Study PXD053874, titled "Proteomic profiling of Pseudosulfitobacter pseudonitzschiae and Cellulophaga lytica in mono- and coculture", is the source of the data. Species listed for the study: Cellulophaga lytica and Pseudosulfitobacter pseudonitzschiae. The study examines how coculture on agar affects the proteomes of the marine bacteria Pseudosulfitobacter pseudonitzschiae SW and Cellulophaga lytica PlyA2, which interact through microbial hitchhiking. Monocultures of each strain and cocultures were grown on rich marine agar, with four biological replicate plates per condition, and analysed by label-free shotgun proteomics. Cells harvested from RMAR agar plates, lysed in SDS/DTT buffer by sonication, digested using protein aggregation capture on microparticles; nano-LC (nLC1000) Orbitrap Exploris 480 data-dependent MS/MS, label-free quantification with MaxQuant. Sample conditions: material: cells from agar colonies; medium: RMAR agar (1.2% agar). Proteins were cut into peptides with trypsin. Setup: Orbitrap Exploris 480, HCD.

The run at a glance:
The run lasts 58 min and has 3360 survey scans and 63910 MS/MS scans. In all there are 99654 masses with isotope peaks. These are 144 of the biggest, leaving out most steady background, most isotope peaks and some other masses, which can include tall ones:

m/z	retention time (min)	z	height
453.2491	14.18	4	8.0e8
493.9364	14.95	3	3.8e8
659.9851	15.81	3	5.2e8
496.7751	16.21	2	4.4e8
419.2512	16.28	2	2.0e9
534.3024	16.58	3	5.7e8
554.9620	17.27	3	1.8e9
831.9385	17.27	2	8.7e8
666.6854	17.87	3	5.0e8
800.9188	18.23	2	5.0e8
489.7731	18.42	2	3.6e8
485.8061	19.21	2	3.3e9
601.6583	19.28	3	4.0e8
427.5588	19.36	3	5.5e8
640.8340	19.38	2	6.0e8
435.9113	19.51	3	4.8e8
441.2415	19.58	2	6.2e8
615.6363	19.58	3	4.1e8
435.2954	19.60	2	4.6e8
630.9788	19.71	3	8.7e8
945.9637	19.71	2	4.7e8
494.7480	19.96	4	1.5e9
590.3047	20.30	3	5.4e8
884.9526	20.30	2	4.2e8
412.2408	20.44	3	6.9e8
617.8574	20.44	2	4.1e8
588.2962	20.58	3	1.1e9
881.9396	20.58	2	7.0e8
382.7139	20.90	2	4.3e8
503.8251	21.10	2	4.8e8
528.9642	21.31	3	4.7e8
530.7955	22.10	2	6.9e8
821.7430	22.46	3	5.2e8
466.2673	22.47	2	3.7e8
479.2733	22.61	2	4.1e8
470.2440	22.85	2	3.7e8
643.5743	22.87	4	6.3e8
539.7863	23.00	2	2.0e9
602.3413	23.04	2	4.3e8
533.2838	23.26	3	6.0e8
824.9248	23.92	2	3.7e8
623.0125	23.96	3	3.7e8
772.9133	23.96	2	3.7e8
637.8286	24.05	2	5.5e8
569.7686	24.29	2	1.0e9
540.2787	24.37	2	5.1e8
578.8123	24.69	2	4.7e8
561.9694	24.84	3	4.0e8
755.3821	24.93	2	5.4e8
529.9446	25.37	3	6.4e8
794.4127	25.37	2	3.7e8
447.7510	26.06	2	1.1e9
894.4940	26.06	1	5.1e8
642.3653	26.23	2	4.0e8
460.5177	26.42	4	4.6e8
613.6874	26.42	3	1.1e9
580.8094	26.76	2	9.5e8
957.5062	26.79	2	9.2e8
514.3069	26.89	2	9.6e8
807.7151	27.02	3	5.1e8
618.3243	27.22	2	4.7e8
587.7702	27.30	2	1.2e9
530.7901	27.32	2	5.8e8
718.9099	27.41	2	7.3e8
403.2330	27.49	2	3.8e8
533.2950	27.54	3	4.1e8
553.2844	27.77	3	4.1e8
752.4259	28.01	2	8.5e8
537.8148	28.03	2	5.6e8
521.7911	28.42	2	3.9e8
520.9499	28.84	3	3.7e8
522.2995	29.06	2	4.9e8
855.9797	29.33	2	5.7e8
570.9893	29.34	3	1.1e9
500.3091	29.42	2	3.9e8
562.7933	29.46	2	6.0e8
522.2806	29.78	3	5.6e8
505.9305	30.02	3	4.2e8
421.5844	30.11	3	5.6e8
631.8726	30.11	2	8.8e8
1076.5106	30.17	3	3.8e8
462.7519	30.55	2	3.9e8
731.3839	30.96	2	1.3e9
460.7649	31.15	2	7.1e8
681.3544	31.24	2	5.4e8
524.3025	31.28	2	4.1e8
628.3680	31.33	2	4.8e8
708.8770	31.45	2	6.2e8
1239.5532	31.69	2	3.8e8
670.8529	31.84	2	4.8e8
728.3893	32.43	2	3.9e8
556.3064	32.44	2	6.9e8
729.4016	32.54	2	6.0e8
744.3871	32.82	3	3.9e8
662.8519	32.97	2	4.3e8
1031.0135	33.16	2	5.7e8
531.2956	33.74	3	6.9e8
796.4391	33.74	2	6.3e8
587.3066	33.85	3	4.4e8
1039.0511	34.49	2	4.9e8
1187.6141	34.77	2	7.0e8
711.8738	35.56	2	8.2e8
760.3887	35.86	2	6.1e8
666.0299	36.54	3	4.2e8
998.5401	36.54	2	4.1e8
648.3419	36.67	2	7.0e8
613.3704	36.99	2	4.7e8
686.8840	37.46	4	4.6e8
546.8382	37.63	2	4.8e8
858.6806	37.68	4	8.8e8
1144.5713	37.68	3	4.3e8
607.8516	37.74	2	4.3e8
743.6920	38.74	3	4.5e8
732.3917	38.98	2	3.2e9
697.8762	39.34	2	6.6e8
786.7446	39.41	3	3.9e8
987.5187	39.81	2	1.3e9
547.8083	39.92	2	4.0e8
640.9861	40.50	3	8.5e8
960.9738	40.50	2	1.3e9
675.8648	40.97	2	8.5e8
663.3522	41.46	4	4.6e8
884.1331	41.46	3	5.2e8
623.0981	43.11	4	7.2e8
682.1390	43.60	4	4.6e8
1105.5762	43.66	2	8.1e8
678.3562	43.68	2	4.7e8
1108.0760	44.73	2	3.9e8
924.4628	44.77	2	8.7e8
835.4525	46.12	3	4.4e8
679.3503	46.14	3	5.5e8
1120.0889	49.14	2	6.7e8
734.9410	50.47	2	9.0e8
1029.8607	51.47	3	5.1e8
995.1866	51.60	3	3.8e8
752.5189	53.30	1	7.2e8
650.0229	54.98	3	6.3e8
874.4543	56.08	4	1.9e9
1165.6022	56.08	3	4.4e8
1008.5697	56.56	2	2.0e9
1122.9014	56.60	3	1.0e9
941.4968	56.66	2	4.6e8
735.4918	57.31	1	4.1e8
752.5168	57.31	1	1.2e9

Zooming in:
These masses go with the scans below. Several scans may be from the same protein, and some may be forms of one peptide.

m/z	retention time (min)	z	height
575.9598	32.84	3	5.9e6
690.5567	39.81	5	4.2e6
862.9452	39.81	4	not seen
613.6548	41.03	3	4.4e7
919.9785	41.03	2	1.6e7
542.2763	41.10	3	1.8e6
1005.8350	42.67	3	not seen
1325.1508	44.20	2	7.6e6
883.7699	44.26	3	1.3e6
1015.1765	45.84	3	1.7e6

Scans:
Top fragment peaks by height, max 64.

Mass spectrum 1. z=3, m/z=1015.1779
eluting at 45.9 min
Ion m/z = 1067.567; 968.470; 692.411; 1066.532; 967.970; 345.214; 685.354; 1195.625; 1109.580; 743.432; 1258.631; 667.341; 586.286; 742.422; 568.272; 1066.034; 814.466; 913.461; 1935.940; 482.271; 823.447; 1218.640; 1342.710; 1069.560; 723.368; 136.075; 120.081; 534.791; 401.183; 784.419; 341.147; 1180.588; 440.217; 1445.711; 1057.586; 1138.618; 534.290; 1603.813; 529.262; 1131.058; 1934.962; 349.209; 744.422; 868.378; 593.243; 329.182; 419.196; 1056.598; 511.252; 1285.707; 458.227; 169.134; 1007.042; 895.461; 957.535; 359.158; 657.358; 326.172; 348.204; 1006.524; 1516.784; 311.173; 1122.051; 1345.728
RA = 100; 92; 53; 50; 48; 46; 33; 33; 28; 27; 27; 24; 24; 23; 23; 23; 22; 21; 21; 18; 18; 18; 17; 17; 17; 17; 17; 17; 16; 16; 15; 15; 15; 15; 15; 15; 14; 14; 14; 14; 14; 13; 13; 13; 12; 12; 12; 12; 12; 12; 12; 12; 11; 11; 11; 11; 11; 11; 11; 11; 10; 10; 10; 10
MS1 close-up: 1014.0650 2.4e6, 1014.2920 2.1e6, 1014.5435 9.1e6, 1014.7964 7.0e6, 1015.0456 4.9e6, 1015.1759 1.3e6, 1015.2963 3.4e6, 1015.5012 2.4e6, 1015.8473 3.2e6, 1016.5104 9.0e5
Ions assigned: 345.214 y3 | 482.271 y4 | 692.411 y6 | 823.447 y7 | 1067.567 y9 | 534.290 y9 2+ | 1138.618 y10 | 1195.625 y11 | 1342.710 y12 | 1445.711 y13 | 723.368 y13 2+ | 1934.962 y18 | 967.970 y18 2+ | 1066.034 y20 2+ | 329.182 b4 | 458.227 b5 | 529.262 b6 | 586.286 b7 | 685.354 b8 | 784.419 b9 | 913.461 b10 | 1109.580 b12 | 1122.051 y21-NH3 2+ | 311.173 b4-H2O | 440.217 b5-H2O | 511.252 b6-H2O | 568.272 b7-H2O | 667.341 b8-H2O | 895.461 b10-H2O | 657.358 a8 | 326.172 int VEP | 348.204 int PLH | 359.158 int AGTE | 419.196 int PSFS | 593.243 int PSFSAC | 120.081 immonium F | 534.791 y9 2+ isotope | 968.470 y18 2+ isotope | 1066.532 y20 2+ isotope
Peptide: VAGTEAGVVEPVPSFSACFGAPFMPLHPTK
Confidence: highly likely
Protein: Phosphoenolpyruvate carboxykinase (ATP) (pckA, F0RDJ9)

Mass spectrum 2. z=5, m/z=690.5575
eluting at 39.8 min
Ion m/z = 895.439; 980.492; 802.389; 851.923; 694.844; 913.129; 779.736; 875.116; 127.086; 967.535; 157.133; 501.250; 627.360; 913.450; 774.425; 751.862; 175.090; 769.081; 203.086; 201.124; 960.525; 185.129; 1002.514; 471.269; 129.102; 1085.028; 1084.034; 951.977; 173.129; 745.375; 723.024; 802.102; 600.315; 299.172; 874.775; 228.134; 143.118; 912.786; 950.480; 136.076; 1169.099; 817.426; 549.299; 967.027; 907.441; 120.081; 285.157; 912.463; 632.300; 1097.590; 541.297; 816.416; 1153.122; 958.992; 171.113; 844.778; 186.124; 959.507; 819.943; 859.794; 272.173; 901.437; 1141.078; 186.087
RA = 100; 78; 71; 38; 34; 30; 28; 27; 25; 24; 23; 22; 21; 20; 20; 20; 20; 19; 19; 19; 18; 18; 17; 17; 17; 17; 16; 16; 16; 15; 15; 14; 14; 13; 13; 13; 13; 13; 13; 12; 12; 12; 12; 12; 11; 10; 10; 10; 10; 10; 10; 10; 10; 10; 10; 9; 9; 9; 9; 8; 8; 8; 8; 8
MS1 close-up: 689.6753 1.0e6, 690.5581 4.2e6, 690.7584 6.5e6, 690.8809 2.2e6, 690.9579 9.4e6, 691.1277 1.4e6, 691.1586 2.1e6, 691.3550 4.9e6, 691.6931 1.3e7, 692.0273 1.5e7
Ions assigned: 272.173 y2 | 471.269 y4 | 627.360 y6 | 774.425 y7 | 960.525 y9 | 1097.590 y10 | 549.299 y10 2+ | 819.943 y14 2+ | 958.992 y16 2+ | 1002.514 y17 2+ | 1084.034 y18 2+ | 723.024 y18 3+ | 1169.099 y20 2+ | 779.736 y20 3+ | 817.426 y21 3+ | 874.775 y23 3+ | 912.786 y24 3+ | 950.480 y25 3+ | 203.086 b2 | 501.250 b5 | 600.315 b6 | 175.090 a2 | 228.134 int GVA | 285.157 int NAV | 299.172 int INA | 120.081 immonium F | 136.076 immonium Y | 875.116 y23 3+ isotope
Peptide: AMINAVLNGDLGLYSYDKYHIHSVFGVAQPR
Confidence: almost certain
Protein: Phosphoenolpyruvate carboxykinase (ATP) (pckA, F0RDJ9)

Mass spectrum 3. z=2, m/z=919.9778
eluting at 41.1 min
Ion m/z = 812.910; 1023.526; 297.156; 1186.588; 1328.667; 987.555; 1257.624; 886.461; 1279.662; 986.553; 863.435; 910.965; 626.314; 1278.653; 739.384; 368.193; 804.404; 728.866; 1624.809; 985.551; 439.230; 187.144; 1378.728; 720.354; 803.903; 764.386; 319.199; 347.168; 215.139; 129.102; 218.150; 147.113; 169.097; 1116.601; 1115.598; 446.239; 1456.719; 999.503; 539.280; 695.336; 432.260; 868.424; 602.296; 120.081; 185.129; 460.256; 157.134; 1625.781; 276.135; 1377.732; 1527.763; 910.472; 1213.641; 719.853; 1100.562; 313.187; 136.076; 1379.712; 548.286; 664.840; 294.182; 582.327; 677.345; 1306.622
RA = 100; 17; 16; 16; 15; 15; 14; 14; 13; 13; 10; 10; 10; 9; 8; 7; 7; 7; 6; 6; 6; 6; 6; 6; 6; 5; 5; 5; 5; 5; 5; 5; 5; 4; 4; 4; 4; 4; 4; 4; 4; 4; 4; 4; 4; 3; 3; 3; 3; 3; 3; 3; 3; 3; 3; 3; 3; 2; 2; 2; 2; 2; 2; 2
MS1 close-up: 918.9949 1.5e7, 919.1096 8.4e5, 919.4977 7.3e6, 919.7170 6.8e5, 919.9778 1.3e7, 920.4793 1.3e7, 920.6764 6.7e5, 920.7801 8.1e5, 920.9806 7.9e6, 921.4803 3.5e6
Ions assigned: 147.113 y1 | 218.150 y2 | 319.199 y3 | 539.280 y5 | 626.314 y6 | 886.461 y8 | 1023.526 y9 | 1186.588 y10 | 1257.624 y11 | 1328.667 y12 | 664.840 y12 2+ | 1456.719 y13 | 728.866 y13 2+ | 1527.763 y14 | 764.386 y14 2+ | 1624.809 y15 | 812.910 y15 2+ | 863.435 y16 2+ | 215.139 b2 | 582.327 b6 | 1100.562 b10 | 1213.641 b11 | 129.102 y1-H2O | 719.853 y13-H2O 2+ | 720.354 y13-NH3 2+ | 803.903 y15-H2O 2+ | 804.404 y15-NH3 2+ | 294.182 b3-H2O | 187.144 a2 | 910.965 parent-H2O 2+ | 169.097 int PA | 297.156 int PAQ | 368.193 int PAQA | 439.230 int PAQAA | 602.296 int PAQAAY | 120.081 immonium F | 136.076 immonium Y
Peptide: LTPAQAAYHFISGYTAK
Confidence: almost certain
Protein: Phosphoenolpyruvate carboxykinase (ATP) (pckA, F0RDJ9)
Probable co-eluting peptide: AIAGFVYEPLVQGAAAMK, charge 2, m/z 918.49; its peaks: 185.129 b2 | 313.187 b4 | 460.256 b5 | 548.286 y6 | 985.551 y10

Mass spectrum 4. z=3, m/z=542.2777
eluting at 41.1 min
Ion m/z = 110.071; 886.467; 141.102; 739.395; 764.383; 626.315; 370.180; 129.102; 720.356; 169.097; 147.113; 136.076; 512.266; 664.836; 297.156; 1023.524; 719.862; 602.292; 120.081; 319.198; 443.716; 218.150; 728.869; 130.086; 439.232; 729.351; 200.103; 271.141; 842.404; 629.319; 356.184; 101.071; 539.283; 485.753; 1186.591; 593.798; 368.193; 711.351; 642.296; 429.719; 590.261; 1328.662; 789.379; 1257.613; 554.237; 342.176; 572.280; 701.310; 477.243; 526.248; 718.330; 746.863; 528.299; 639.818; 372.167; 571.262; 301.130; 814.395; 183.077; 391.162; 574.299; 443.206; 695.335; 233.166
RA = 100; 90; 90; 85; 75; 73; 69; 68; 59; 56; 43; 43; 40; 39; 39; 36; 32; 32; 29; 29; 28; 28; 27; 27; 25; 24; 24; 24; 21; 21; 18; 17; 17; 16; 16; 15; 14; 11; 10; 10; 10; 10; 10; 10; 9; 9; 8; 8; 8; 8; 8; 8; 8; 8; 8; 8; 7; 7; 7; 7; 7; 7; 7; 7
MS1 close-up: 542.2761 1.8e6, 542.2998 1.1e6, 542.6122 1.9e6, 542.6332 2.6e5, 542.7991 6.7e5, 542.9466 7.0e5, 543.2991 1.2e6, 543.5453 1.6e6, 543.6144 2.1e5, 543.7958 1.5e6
Compared with scan 3, this peptide measures about 214.13 Da lighter. Shared peaks include scan 3's y6, y8, y9, y10, y12, y12 2+, y13 2+ and y14 2+. Shifted by that mass: scan 3's b6 to 368.193 (b4 here).
Ions assigned: 147.113 y1 | 218.150 y2 | 319.198 y3 | 539.283 y5 | 626.315 y6 | 739.395 y7 | 886.467 y8 | 1023.524 y9 | 512.266 y9 2+ | 1186.591 y10 | 593.798 y10 2+ | 629.319 y11 2+ | 1328.662 y12 | 664.836 y12 2+ | 728.869 y13 2+ | 764.383 y14 2+ | 169.097 b2 | 297.156 b3 | 368.193 b4 | 439.232 b5 | 602.292 b6 | 370.180 b7 2+ | 443.716 b8 2+ | 572.280 b11 2+ | 129.102 y1-H2O | 130.086 y1-NH3 | 719.862 y13-H2O 2+ | 720.356 y13-NH3 2+ | 695.335 b13-H2O 2+ | 141.102 a2 | 574.299 a6 | 200.103 int AQ | 271.141 int AQA | 301.130 int YH | 342.176 int AQAA | 372.167 int AYH | 443.206 int AAYH | 101.071 immonium Q | 110.071 immonium H | 120.081 immonium F | 136.076 immonium Y
Peptide: PAQAAYHFISGYTAK
Confidence: almost certain
Protein: Phosphoenolpyruvate carboxykinase (ATP) (pckA, F0RDJ9)

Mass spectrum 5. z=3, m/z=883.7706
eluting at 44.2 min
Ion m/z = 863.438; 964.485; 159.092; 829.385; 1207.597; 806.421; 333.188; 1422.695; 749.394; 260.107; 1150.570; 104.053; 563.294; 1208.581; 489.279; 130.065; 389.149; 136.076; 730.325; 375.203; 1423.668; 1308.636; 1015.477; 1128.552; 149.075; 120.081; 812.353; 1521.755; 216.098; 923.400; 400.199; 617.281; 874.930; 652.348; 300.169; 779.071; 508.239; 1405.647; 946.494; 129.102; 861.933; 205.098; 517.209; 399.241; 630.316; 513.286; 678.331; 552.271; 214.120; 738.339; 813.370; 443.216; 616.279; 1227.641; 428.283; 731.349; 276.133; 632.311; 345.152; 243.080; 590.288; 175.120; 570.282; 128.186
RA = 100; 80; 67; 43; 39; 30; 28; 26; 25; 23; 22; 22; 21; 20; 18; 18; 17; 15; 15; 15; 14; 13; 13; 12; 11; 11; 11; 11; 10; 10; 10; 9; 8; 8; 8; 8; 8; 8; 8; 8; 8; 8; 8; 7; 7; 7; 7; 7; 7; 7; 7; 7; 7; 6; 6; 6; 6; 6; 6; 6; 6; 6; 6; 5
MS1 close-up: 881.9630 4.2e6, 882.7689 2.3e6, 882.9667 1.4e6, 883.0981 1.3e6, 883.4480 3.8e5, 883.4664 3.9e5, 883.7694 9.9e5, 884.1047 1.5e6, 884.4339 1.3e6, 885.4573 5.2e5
Ions assigned: 175.120 y1 | 333.188 y3 | 489.279 y5 | 652.348 y6 | 749.394 y7 | 375.203 y7 2+ | 806.421 y8 | 863.438 y9 | 964.485 y10 | 1150.570 y11 | 1207.597 y12 | 1308.636 y13 | 1422.695 y14 | 1521.755 y15 | 260.107 b2 | 389.149 b3 | 517.209 b5 | 616.279 b6 | 730.325 b7 | 829.385 b8 | 1015.477 b9 | 1128.552 b10 | 1227.641 b11 | 1405.647 y14-NH3 | 243.080 b2-NH3 | 812.353 b8-NH3 | 214.120 int VN | 216.098 int NT | 399.241 int VWL | 400.199 int NVW | 513.286 int NVWL | 104.053 immonium M | 136.076 immonium Y | 159.092 immonium W
Peptide: MQEAGVNVWLVNTGWTGGPYGVGTR
Confidence: almost certain
Protein: Phosphoenolpyruvate carboxykinase (ATP) (pckA, F0RDJ9)

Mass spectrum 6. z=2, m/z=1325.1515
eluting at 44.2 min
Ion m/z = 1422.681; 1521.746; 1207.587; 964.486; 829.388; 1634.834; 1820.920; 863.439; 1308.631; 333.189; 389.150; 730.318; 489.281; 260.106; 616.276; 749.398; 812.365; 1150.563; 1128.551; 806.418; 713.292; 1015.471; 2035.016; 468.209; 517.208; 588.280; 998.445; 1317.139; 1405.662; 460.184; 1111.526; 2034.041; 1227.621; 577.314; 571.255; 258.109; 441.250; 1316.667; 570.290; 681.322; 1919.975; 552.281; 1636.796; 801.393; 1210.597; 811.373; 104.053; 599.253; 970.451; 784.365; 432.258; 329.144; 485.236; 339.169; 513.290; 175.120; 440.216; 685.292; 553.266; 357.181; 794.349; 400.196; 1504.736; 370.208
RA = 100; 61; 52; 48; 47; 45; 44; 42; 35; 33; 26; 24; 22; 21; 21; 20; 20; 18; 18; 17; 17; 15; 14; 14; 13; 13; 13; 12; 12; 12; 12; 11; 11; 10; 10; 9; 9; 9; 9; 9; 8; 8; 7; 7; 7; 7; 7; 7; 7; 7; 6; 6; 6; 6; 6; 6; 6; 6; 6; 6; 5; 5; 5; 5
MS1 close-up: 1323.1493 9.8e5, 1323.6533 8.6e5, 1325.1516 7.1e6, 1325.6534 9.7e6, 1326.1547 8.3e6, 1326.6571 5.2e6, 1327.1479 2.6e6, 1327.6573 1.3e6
Same neutral mass as scan 5, in a different charge state and at about the same time. The peaks in common include scan 5's y8, y9, y10, y11, y12, y13, y14 and y15.
Ions assigned: 175.120 y1 | 333.189 y3 | 432.258 y4 | 489.281 y5 | 749.398 y7 | 806.418 y8 | 863.439 y9 | 964.486 y10 | 1150.563 y11 | 1207.587 y12 | 1308.631 y13 | 1422.681 y14 | 1521.746 y15 | 1634.834 y16 | 1820.920 y17 | 1919.975 y18 | 2034.041 y19 | 260.106 b2 | 389.150 b3 | 460.184 b4 | 517.208 b5 | 616.276 b6 | 730.318 b7 | 829.388 b8 | 1015.471 b9 | 1128.551 b10 | 1227.621 b11 | 1405.662 y14-NH3 | 1504.736 y15-NH3 | 599.253 b6-NH3 | 713.292 b7-NH3 | 811.373 b8-H2O | 812.365 b8-NH3 | 998.445 b9-NH3 | 1111.526 b10-NH3 | 1210.597 b11-NH3 | 588.280 a6 | 801.393 a8 | 258.109 int QE | 329.144 int QEA | 357.181 int EAGV | 370.208 int GVNV | 400.196 int NVW | 104.053 immonium M
Peptide: MQEAGVNVWLVNTGWTGGPYGVGTR
Confidence: almost certain
Protein: Phosphoenolpyruvate carboxykinase (ATP) (pckA, F0RDJ9)

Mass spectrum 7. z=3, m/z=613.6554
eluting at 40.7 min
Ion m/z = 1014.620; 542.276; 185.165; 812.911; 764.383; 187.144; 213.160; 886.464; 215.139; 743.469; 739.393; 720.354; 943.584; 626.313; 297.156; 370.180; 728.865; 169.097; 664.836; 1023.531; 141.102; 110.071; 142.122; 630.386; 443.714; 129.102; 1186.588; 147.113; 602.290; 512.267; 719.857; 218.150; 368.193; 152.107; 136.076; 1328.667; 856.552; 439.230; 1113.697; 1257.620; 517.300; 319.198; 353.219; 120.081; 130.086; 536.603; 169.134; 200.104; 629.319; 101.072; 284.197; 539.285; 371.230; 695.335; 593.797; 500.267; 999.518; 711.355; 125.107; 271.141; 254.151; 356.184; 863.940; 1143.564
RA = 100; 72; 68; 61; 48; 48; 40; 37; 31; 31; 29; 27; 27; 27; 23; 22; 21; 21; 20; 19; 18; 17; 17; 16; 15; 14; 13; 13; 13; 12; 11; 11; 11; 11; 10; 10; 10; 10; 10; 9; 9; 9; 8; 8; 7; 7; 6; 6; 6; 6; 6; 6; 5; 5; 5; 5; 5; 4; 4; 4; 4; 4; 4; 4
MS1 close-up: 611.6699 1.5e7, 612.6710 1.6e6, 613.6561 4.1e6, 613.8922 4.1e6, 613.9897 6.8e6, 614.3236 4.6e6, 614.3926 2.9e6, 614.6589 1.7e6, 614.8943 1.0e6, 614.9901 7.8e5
Same neutral mass as scan 3, at another charge and at about the same time. Recurring here: that scan's y9, y10, y11, y12, y12 2+, y13 2+, y14 2+ and y15 2+.
Ions assigned: 147.113 y1 | 218.150 y2 | 319.198 y3 | 539.285 y5 | 626.313 y6 | 739.393 y7 | 886.464 y8 | 1023.531 y9 | 512.267 y9 2+ | 1186.588 y10 | 593.797 y10 2+ | 1257.620 y11 | 629.319 y11 2+ | 1328.667 y12 | 664.836 y12 2+ | 728.865 y13 2+ | 764.383 y14 2+ | 812.911 y15 2+ | 542.276 y15 3+ | 215.139 b2 | 129.102 y1-H2O | 130.086 y1-NH3 | 719.857 y13-H2O 2+ | 720.354 y13-NH3 2+ | 187.144 a2 | 284.197 a3 | 141.102 int PA-CO | 169.097 int PA | 200.104 int AQ | 271.141 int AQA | 297.156 int PAQ | 368.193 int PAQA | 439.230 int PAQAA | 602.290 int PAQAAY | 101.072 immonium Q | 110.071 immonium H | 120.081 immonium F | 136.076 immonium Y
Peptide: LTPAQAAYHFISGYTAK
Confidence: almost certain
Protein: Phosphoenolpyruvate carboxykinase (ATP) (pckA, F0RDJ9)

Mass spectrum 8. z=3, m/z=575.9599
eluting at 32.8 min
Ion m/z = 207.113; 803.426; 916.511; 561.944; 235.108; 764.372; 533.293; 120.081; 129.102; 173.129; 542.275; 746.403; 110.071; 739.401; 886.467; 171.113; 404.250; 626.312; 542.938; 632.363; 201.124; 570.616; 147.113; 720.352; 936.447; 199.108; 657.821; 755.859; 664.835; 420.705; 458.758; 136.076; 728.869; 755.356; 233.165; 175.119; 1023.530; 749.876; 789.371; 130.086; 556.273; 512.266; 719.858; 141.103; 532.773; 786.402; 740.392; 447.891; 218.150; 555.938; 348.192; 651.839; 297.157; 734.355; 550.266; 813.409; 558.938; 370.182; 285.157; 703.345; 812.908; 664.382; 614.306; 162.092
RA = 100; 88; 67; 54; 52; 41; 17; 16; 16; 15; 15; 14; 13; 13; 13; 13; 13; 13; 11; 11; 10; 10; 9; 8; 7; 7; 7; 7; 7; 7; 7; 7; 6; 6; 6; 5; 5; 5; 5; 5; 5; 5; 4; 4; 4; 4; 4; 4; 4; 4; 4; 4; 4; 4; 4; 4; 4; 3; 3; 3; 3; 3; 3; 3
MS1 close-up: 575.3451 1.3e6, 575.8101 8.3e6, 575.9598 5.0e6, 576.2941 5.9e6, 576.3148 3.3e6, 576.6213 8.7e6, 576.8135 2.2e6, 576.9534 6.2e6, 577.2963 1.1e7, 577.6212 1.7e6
Against scan 4, the neutral mass is about 101.05 Da heavier. Recurring here: that scan's y6, y7, y8, y9, y9 2+, y12 2+, y13 2+ and y14 2+. Shifted by that mass, divided by the ion's charge: scan 4's b6 to 703.345 (b7 here), b7 2+ to 420.705 (b8 2+ here).
Ions assigned: 147.113 y1 | 218.150 y2 | 626.312 y6 | 739.401 y7 | 886.467 y8 | 1023.530 y9 | 512.266 y9 2+ | 664.835 y12 2+ | 728.869 y13 2+ | 764.372 y14 2+ | 812.908 y15 2+ | 199.108 b2 | 703.345 b7 | 420.705 b8 2+ | 129.102 y1-H2O | 130.086 y1-NH3 | 201.124 y2-NH3 | 719.858 y13-H2O 2+ | 720.352 y13-NH3 2+ | 755.859 y14-NH3 2+ | 542.275 b10-NH3 2+ | 171.113 a2 | 297.157 int PAQ | 348.192 int FIS | 110.071 immonium H | 120.081 immonium F | 136.076 immonium Y | 813.409 y15 2+ isotope
Peptide: TPAQAAYHFISGYTAK
Confidence: almost certain
Protein: Phosphoenolpyruvate carboxykinase (ATP) (pckA, F0RDJ9)

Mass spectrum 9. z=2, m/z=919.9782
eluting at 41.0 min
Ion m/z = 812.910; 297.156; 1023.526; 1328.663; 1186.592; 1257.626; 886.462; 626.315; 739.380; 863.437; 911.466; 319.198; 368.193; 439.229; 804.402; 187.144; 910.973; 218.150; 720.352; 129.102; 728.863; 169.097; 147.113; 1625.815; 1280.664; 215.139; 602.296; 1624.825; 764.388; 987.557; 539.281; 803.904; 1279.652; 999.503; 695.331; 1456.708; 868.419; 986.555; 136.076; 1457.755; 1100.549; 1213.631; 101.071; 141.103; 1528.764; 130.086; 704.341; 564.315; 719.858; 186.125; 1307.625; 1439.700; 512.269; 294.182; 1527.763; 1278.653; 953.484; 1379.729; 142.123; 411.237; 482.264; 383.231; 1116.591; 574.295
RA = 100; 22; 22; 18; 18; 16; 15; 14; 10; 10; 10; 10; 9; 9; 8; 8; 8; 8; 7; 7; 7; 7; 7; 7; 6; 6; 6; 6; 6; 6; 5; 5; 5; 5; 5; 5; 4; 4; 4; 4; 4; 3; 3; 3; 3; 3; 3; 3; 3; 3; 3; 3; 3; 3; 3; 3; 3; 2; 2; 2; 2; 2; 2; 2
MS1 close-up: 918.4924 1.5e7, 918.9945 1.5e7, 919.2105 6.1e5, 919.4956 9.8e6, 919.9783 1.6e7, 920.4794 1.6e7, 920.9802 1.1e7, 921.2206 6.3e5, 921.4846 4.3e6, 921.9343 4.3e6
The same precursor as scan 3 and at about the same time. Shared peaks include scan 3's y12, y13, y13 2+, y14, y14 2+, y15, y15 2+ and y16 2+.
Ions assigned: 147.113 y1 | 218.150 y2 | 319.198 y3 | 482.264 y4 | 539.281 y5 | 626.315 y6 | 886.462 y8 | 1023.526 y9 | 512.269 y9 2+ | 1186.592 y10 | 1257.626 y11 | 1328.663 y12 | 1456.708 y13 | 728.863 y13 2+ | 1527.763 y14 | 764.388 y14 2+ | 1624.825 y15 | 812.910 y15 2+ | 863.437 y16 2+ | 215.139 b2 | 383.231 b4 | 953.484 b9 | 1100.549 b10 | 1213.631 b11 | 129.102 y1-H2O | 130.086 y1-NH3 | 1439.700 y13-NH3 | 719.858 y13-H2O 2+ | 720.352 y13-NH3 2+ | 803.904 y15-H2O 2+ | 804.402 y15-NH3 2+ | 294.182 b3-H2O | 564.315 b6-H2O | 187.144 a2 | 910.973 parent-H2O 2+ | 911.466 parent-NH3 2+ | 141.103 int PA-CO | 169.097 int PA | 297.156 int PAQ | 368.193 int PAQA | 439.229 int PAQAA | 602.296 int PAQAAY | 101.071 immonium Q | 136.076 immonium Y | 1528.764 y14 isotope | 1625.815 y15 isotope
Peptide: LTPAQAAYHFISGYTAK
Confidence: almost certain
Protein: Phosphoenolpyruvate carboxykinase (ATP) (pckA, F0RDJ9)

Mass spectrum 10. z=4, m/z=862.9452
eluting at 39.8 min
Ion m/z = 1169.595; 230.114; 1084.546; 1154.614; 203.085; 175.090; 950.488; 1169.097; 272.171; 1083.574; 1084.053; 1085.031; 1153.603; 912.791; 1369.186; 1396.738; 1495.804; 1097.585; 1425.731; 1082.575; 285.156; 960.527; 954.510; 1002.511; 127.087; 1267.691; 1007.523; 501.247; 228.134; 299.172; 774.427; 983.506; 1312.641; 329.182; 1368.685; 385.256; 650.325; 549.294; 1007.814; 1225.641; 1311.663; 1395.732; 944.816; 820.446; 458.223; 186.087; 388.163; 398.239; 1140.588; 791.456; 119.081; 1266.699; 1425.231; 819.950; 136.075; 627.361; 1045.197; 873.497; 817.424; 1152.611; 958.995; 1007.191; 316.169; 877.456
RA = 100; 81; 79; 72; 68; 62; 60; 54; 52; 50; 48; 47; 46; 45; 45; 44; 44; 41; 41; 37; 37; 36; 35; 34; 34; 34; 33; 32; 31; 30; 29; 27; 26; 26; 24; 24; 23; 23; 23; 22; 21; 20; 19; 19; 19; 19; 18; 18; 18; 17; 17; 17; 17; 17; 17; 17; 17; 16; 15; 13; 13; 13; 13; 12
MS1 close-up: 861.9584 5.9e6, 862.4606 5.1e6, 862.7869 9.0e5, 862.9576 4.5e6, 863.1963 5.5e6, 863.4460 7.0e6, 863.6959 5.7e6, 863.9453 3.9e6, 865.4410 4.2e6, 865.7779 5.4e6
The same neutral mass as scan 2, at another charge and at about the same time. Recurring here: scan 2's y14 2+, y16 2+, y17 2+, y18 2+, y20 2+, y21 3+, y24 3+ and y25 3+.
Ions assigned: 272.171 y2 | 627.361 y6 | 774.427 y7 | 873.497 y8 | 960.527 y9 | 1097.585 y10 | 549.294 y10 2+ | 819.950 y14 2+ | 877.456 y15 2+ | 958.995 y16 2+ | 1002.511 y17 2+ | 1084.053 y18 2+ | 1140.588 y19 2+ | 1169.097 y20 2+ | 1225.641 y21 2+ | 817.424 y21 3+ | 1311.663 y23 2+ | 1368.685 y24 2+ | 912.791 y24 3+ | 1425.231 y25 2+ | 950.488 y25 3+ | 983.506 y26 3+ | 1007.191 y27 3+ | 1045.197 y28 3+ | 203.085 b2 | 316.169 b3 | 501.247 b5 | 1169.595 b12 | 175.090 a2 | 186.087 int NA | 228.134 int IN | 285.156 int NAV | 299.172 int INA | 398.239 int INAV | 136.075 immonium Y | 820.446 y14 2+ isotope | 1007.523 y27 3+ isotope | 1084.546 y18 2+ isotope | 1369.186 y24 2+ isotope | 1425.731 y25 2+ isotope
Peptide: AMINAVLNGDLGLYSYDKYHIHSVFGVAQPR
Confidence: almost certain
Protein: Phosphoenolpyruvate carboxykinase (ATP) (pckA, F0RDJ9)
Probable co-eluting peptide: TQVELAQYEYLLPR, charge 2, m/z 861.96; its peaks: 230.114 b2 | 329.182 b3 | 385.256 y3 | 458.223 b4 | 1152.611 y9

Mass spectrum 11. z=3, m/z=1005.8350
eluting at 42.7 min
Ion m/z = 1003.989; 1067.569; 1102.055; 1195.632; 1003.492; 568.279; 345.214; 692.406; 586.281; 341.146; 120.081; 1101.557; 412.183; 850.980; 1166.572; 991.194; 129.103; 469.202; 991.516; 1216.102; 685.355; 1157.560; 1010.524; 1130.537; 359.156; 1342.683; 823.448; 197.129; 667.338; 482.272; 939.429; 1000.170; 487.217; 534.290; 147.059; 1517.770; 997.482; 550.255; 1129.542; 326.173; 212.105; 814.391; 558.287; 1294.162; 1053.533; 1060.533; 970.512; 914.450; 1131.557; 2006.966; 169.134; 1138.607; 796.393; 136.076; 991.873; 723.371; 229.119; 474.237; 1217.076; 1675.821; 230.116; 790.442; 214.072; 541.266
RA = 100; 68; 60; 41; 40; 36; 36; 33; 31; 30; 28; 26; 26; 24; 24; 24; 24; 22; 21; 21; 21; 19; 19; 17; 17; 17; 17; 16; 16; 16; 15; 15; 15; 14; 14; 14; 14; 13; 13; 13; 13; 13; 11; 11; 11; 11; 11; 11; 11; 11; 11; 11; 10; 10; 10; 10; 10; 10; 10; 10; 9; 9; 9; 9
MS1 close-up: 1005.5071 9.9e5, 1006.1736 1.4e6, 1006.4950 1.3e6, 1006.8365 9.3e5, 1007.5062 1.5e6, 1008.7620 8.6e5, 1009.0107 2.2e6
Against scan 1, the neutral mass is about 28.03 Da lighter. The peaks in common include scan 1's y4, y6, y7, y9, y9 2+, y10, y11 and y12.
Ions assigned: 345.214 y3 | 482.272 y4 | 692.406 y6 | 823.448 y7 | 970.512 y8 | 1067.569 y9 | 534.290 y9 2+ | 1138.607 y10 | 1195.632 y11 | 1342.683 y12 | 1003.492 y18 2+ | 1101.557 y20 2+ | 230.116 b3 | 359.156 b4 | 487.217 b6 | 586.281 b7 | 685.355 b8 | 814.391 b9 | 1010.524 b11 | 129.103 y1-H2O | 1157.560 y21-NH3 2+ | 212.105 b3-H2O | 341.146 b4-H2O | 412.183 b5-H2O | 469.202 b6-H2O | 568.279 b7-H2O | 667.338 b8-H2O | 796.393 b9-H2O | 558.287 a7 | 1000.170 parent-NH3 3+ | 169.134 int PV-CO | 197.129 int PV | 229.119 int VE | 326.173 int VEP | 120.081 immonium F | 1102.055 y20 2+ isotope
Peptide: AGTEAGVVEPVPSFSAC[+71.0371]FGAPFMPLHPTK
Confidence: highly likely
Protein: Phosphoenolpyruvate carboxykinase (ATP) (pckA, F0RDJ9)

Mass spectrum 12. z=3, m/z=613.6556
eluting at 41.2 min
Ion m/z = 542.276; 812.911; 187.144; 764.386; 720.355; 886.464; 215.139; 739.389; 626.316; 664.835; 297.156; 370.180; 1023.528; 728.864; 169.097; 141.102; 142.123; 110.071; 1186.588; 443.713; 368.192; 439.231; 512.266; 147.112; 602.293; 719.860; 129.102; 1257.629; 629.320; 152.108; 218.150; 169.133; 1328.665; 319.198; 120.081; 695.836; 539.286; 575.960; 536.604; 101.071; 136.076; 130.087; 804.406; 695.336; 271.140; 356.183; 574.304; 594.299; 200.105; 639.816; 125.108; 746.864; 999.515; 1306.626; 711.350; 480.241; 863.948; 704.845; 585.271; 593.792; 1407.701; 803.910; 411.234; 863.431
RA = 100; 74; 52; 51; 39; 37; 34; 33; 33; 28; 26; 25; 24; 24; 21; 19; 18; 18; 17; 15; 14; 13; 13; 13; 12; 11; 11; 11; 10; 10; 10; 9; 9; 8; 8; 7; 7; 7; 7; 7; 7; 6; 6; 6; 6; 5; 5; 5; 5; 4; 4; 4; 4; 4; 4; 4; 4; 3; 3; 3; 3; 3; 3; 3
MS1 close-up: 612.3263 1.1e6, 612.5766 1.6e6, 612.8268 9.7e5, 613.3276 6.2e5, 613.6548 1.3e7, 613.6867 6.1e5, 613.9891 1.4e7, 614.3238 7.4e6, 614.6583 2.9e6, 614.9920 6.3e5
Same precursor as scan 7. Recurring here: scan 7's y11, y11 2+, y12, y12 2+, y13 2+, y14 2+, y15 2+ and y15 3+.
Ions assigned: 147.112 y1 | 218.150 y2 | 319.198 y3 | 539.286 y5 | 626.316 y6 | 886.464 y8 | 1023.528 y9 | 512.266 y9 2+ | 1186.588 y10 | 593.792 y10 2+ | 1257.629 y11 | 629.320 y11 2+ | 1328.665 y12 | 664.835 y12 2+ | 728.864 y13 2+ | 764.386 y14 2+ | 812.911 y15 2+ | 542.276 y15 3+ | 863.431 y16 2+ | 575.960 y16 3+ | 215.139 b2 | 129.102 y1-H2O | 130.087 y1-NH3 | 719.860 y13-H2O 2+ | 720.355 y13-NH3 2+ | 803.910 y15-H2O 2+ | 804.406 y15-NH3 2+ | 187.144 a2 | 141.102 int PA-CO | 169.097 int PA | 200.105 int AQ | 271.140 int AQA | 297.156 int PAQ | 368.192 int PAQA | 439.231 int PAQAA | 602.293 int PAQAAY | 101.071 immonium Q | 110.071 immonium H | 120.081 immonium F | 136.076 immonium Y | 594.299 y10 2+ isotope
Peptide: LTPAQAAYHFISGYTAK
Confidence: almost certain
Protein: Phosphoenolpyruvate carboxykinase (ATP) (pckA, F0RDJ9)

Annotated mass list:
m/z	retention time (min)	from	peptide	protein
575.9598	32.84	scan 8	TPAQAAYHFISGYTAK	pckA
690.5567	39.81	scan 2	AMINAVLNGDLGLYSYDKYHIHSVFGVAQPR	pckA
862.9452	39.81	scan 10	AMINAVLNGDLGLYSYDKYHIHSVFGVAQPR	pckA
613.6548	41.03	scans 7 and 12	LTPAQAAYHFISGYTAK	pckA
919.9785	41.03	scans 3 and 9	LTPAQAAYHFISGYTAK	pckA
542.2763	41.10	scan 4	PAQAAYHFISGYTAK	pckA
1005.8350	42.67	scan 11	AGTEAGVVEPVPSFSAC[+71.0371]FGAPFMPLHPTK	pckA
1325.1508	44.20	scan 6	MQEAGVNVWLVNTGWTGGPYGVGTR	pckA
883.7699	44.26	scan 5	MQEAGVNVWLVNTGWTGGPYGVGTR	pckA
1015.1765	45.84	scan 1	VAGTEAGVVEPVPSFSACFGAPFMPLHPTK	pckA

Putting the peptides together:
- Scans 1, 2, 3, 4, 5, 6, 7, 8, 9, 10, 11 and 12: 7 peptides of Phosphoenolpyruvate carboxykinase (ATP) (pckA, F0RDJ9). These scans cover residues 363-409, 418-442 and 450-480 of its 538 residues.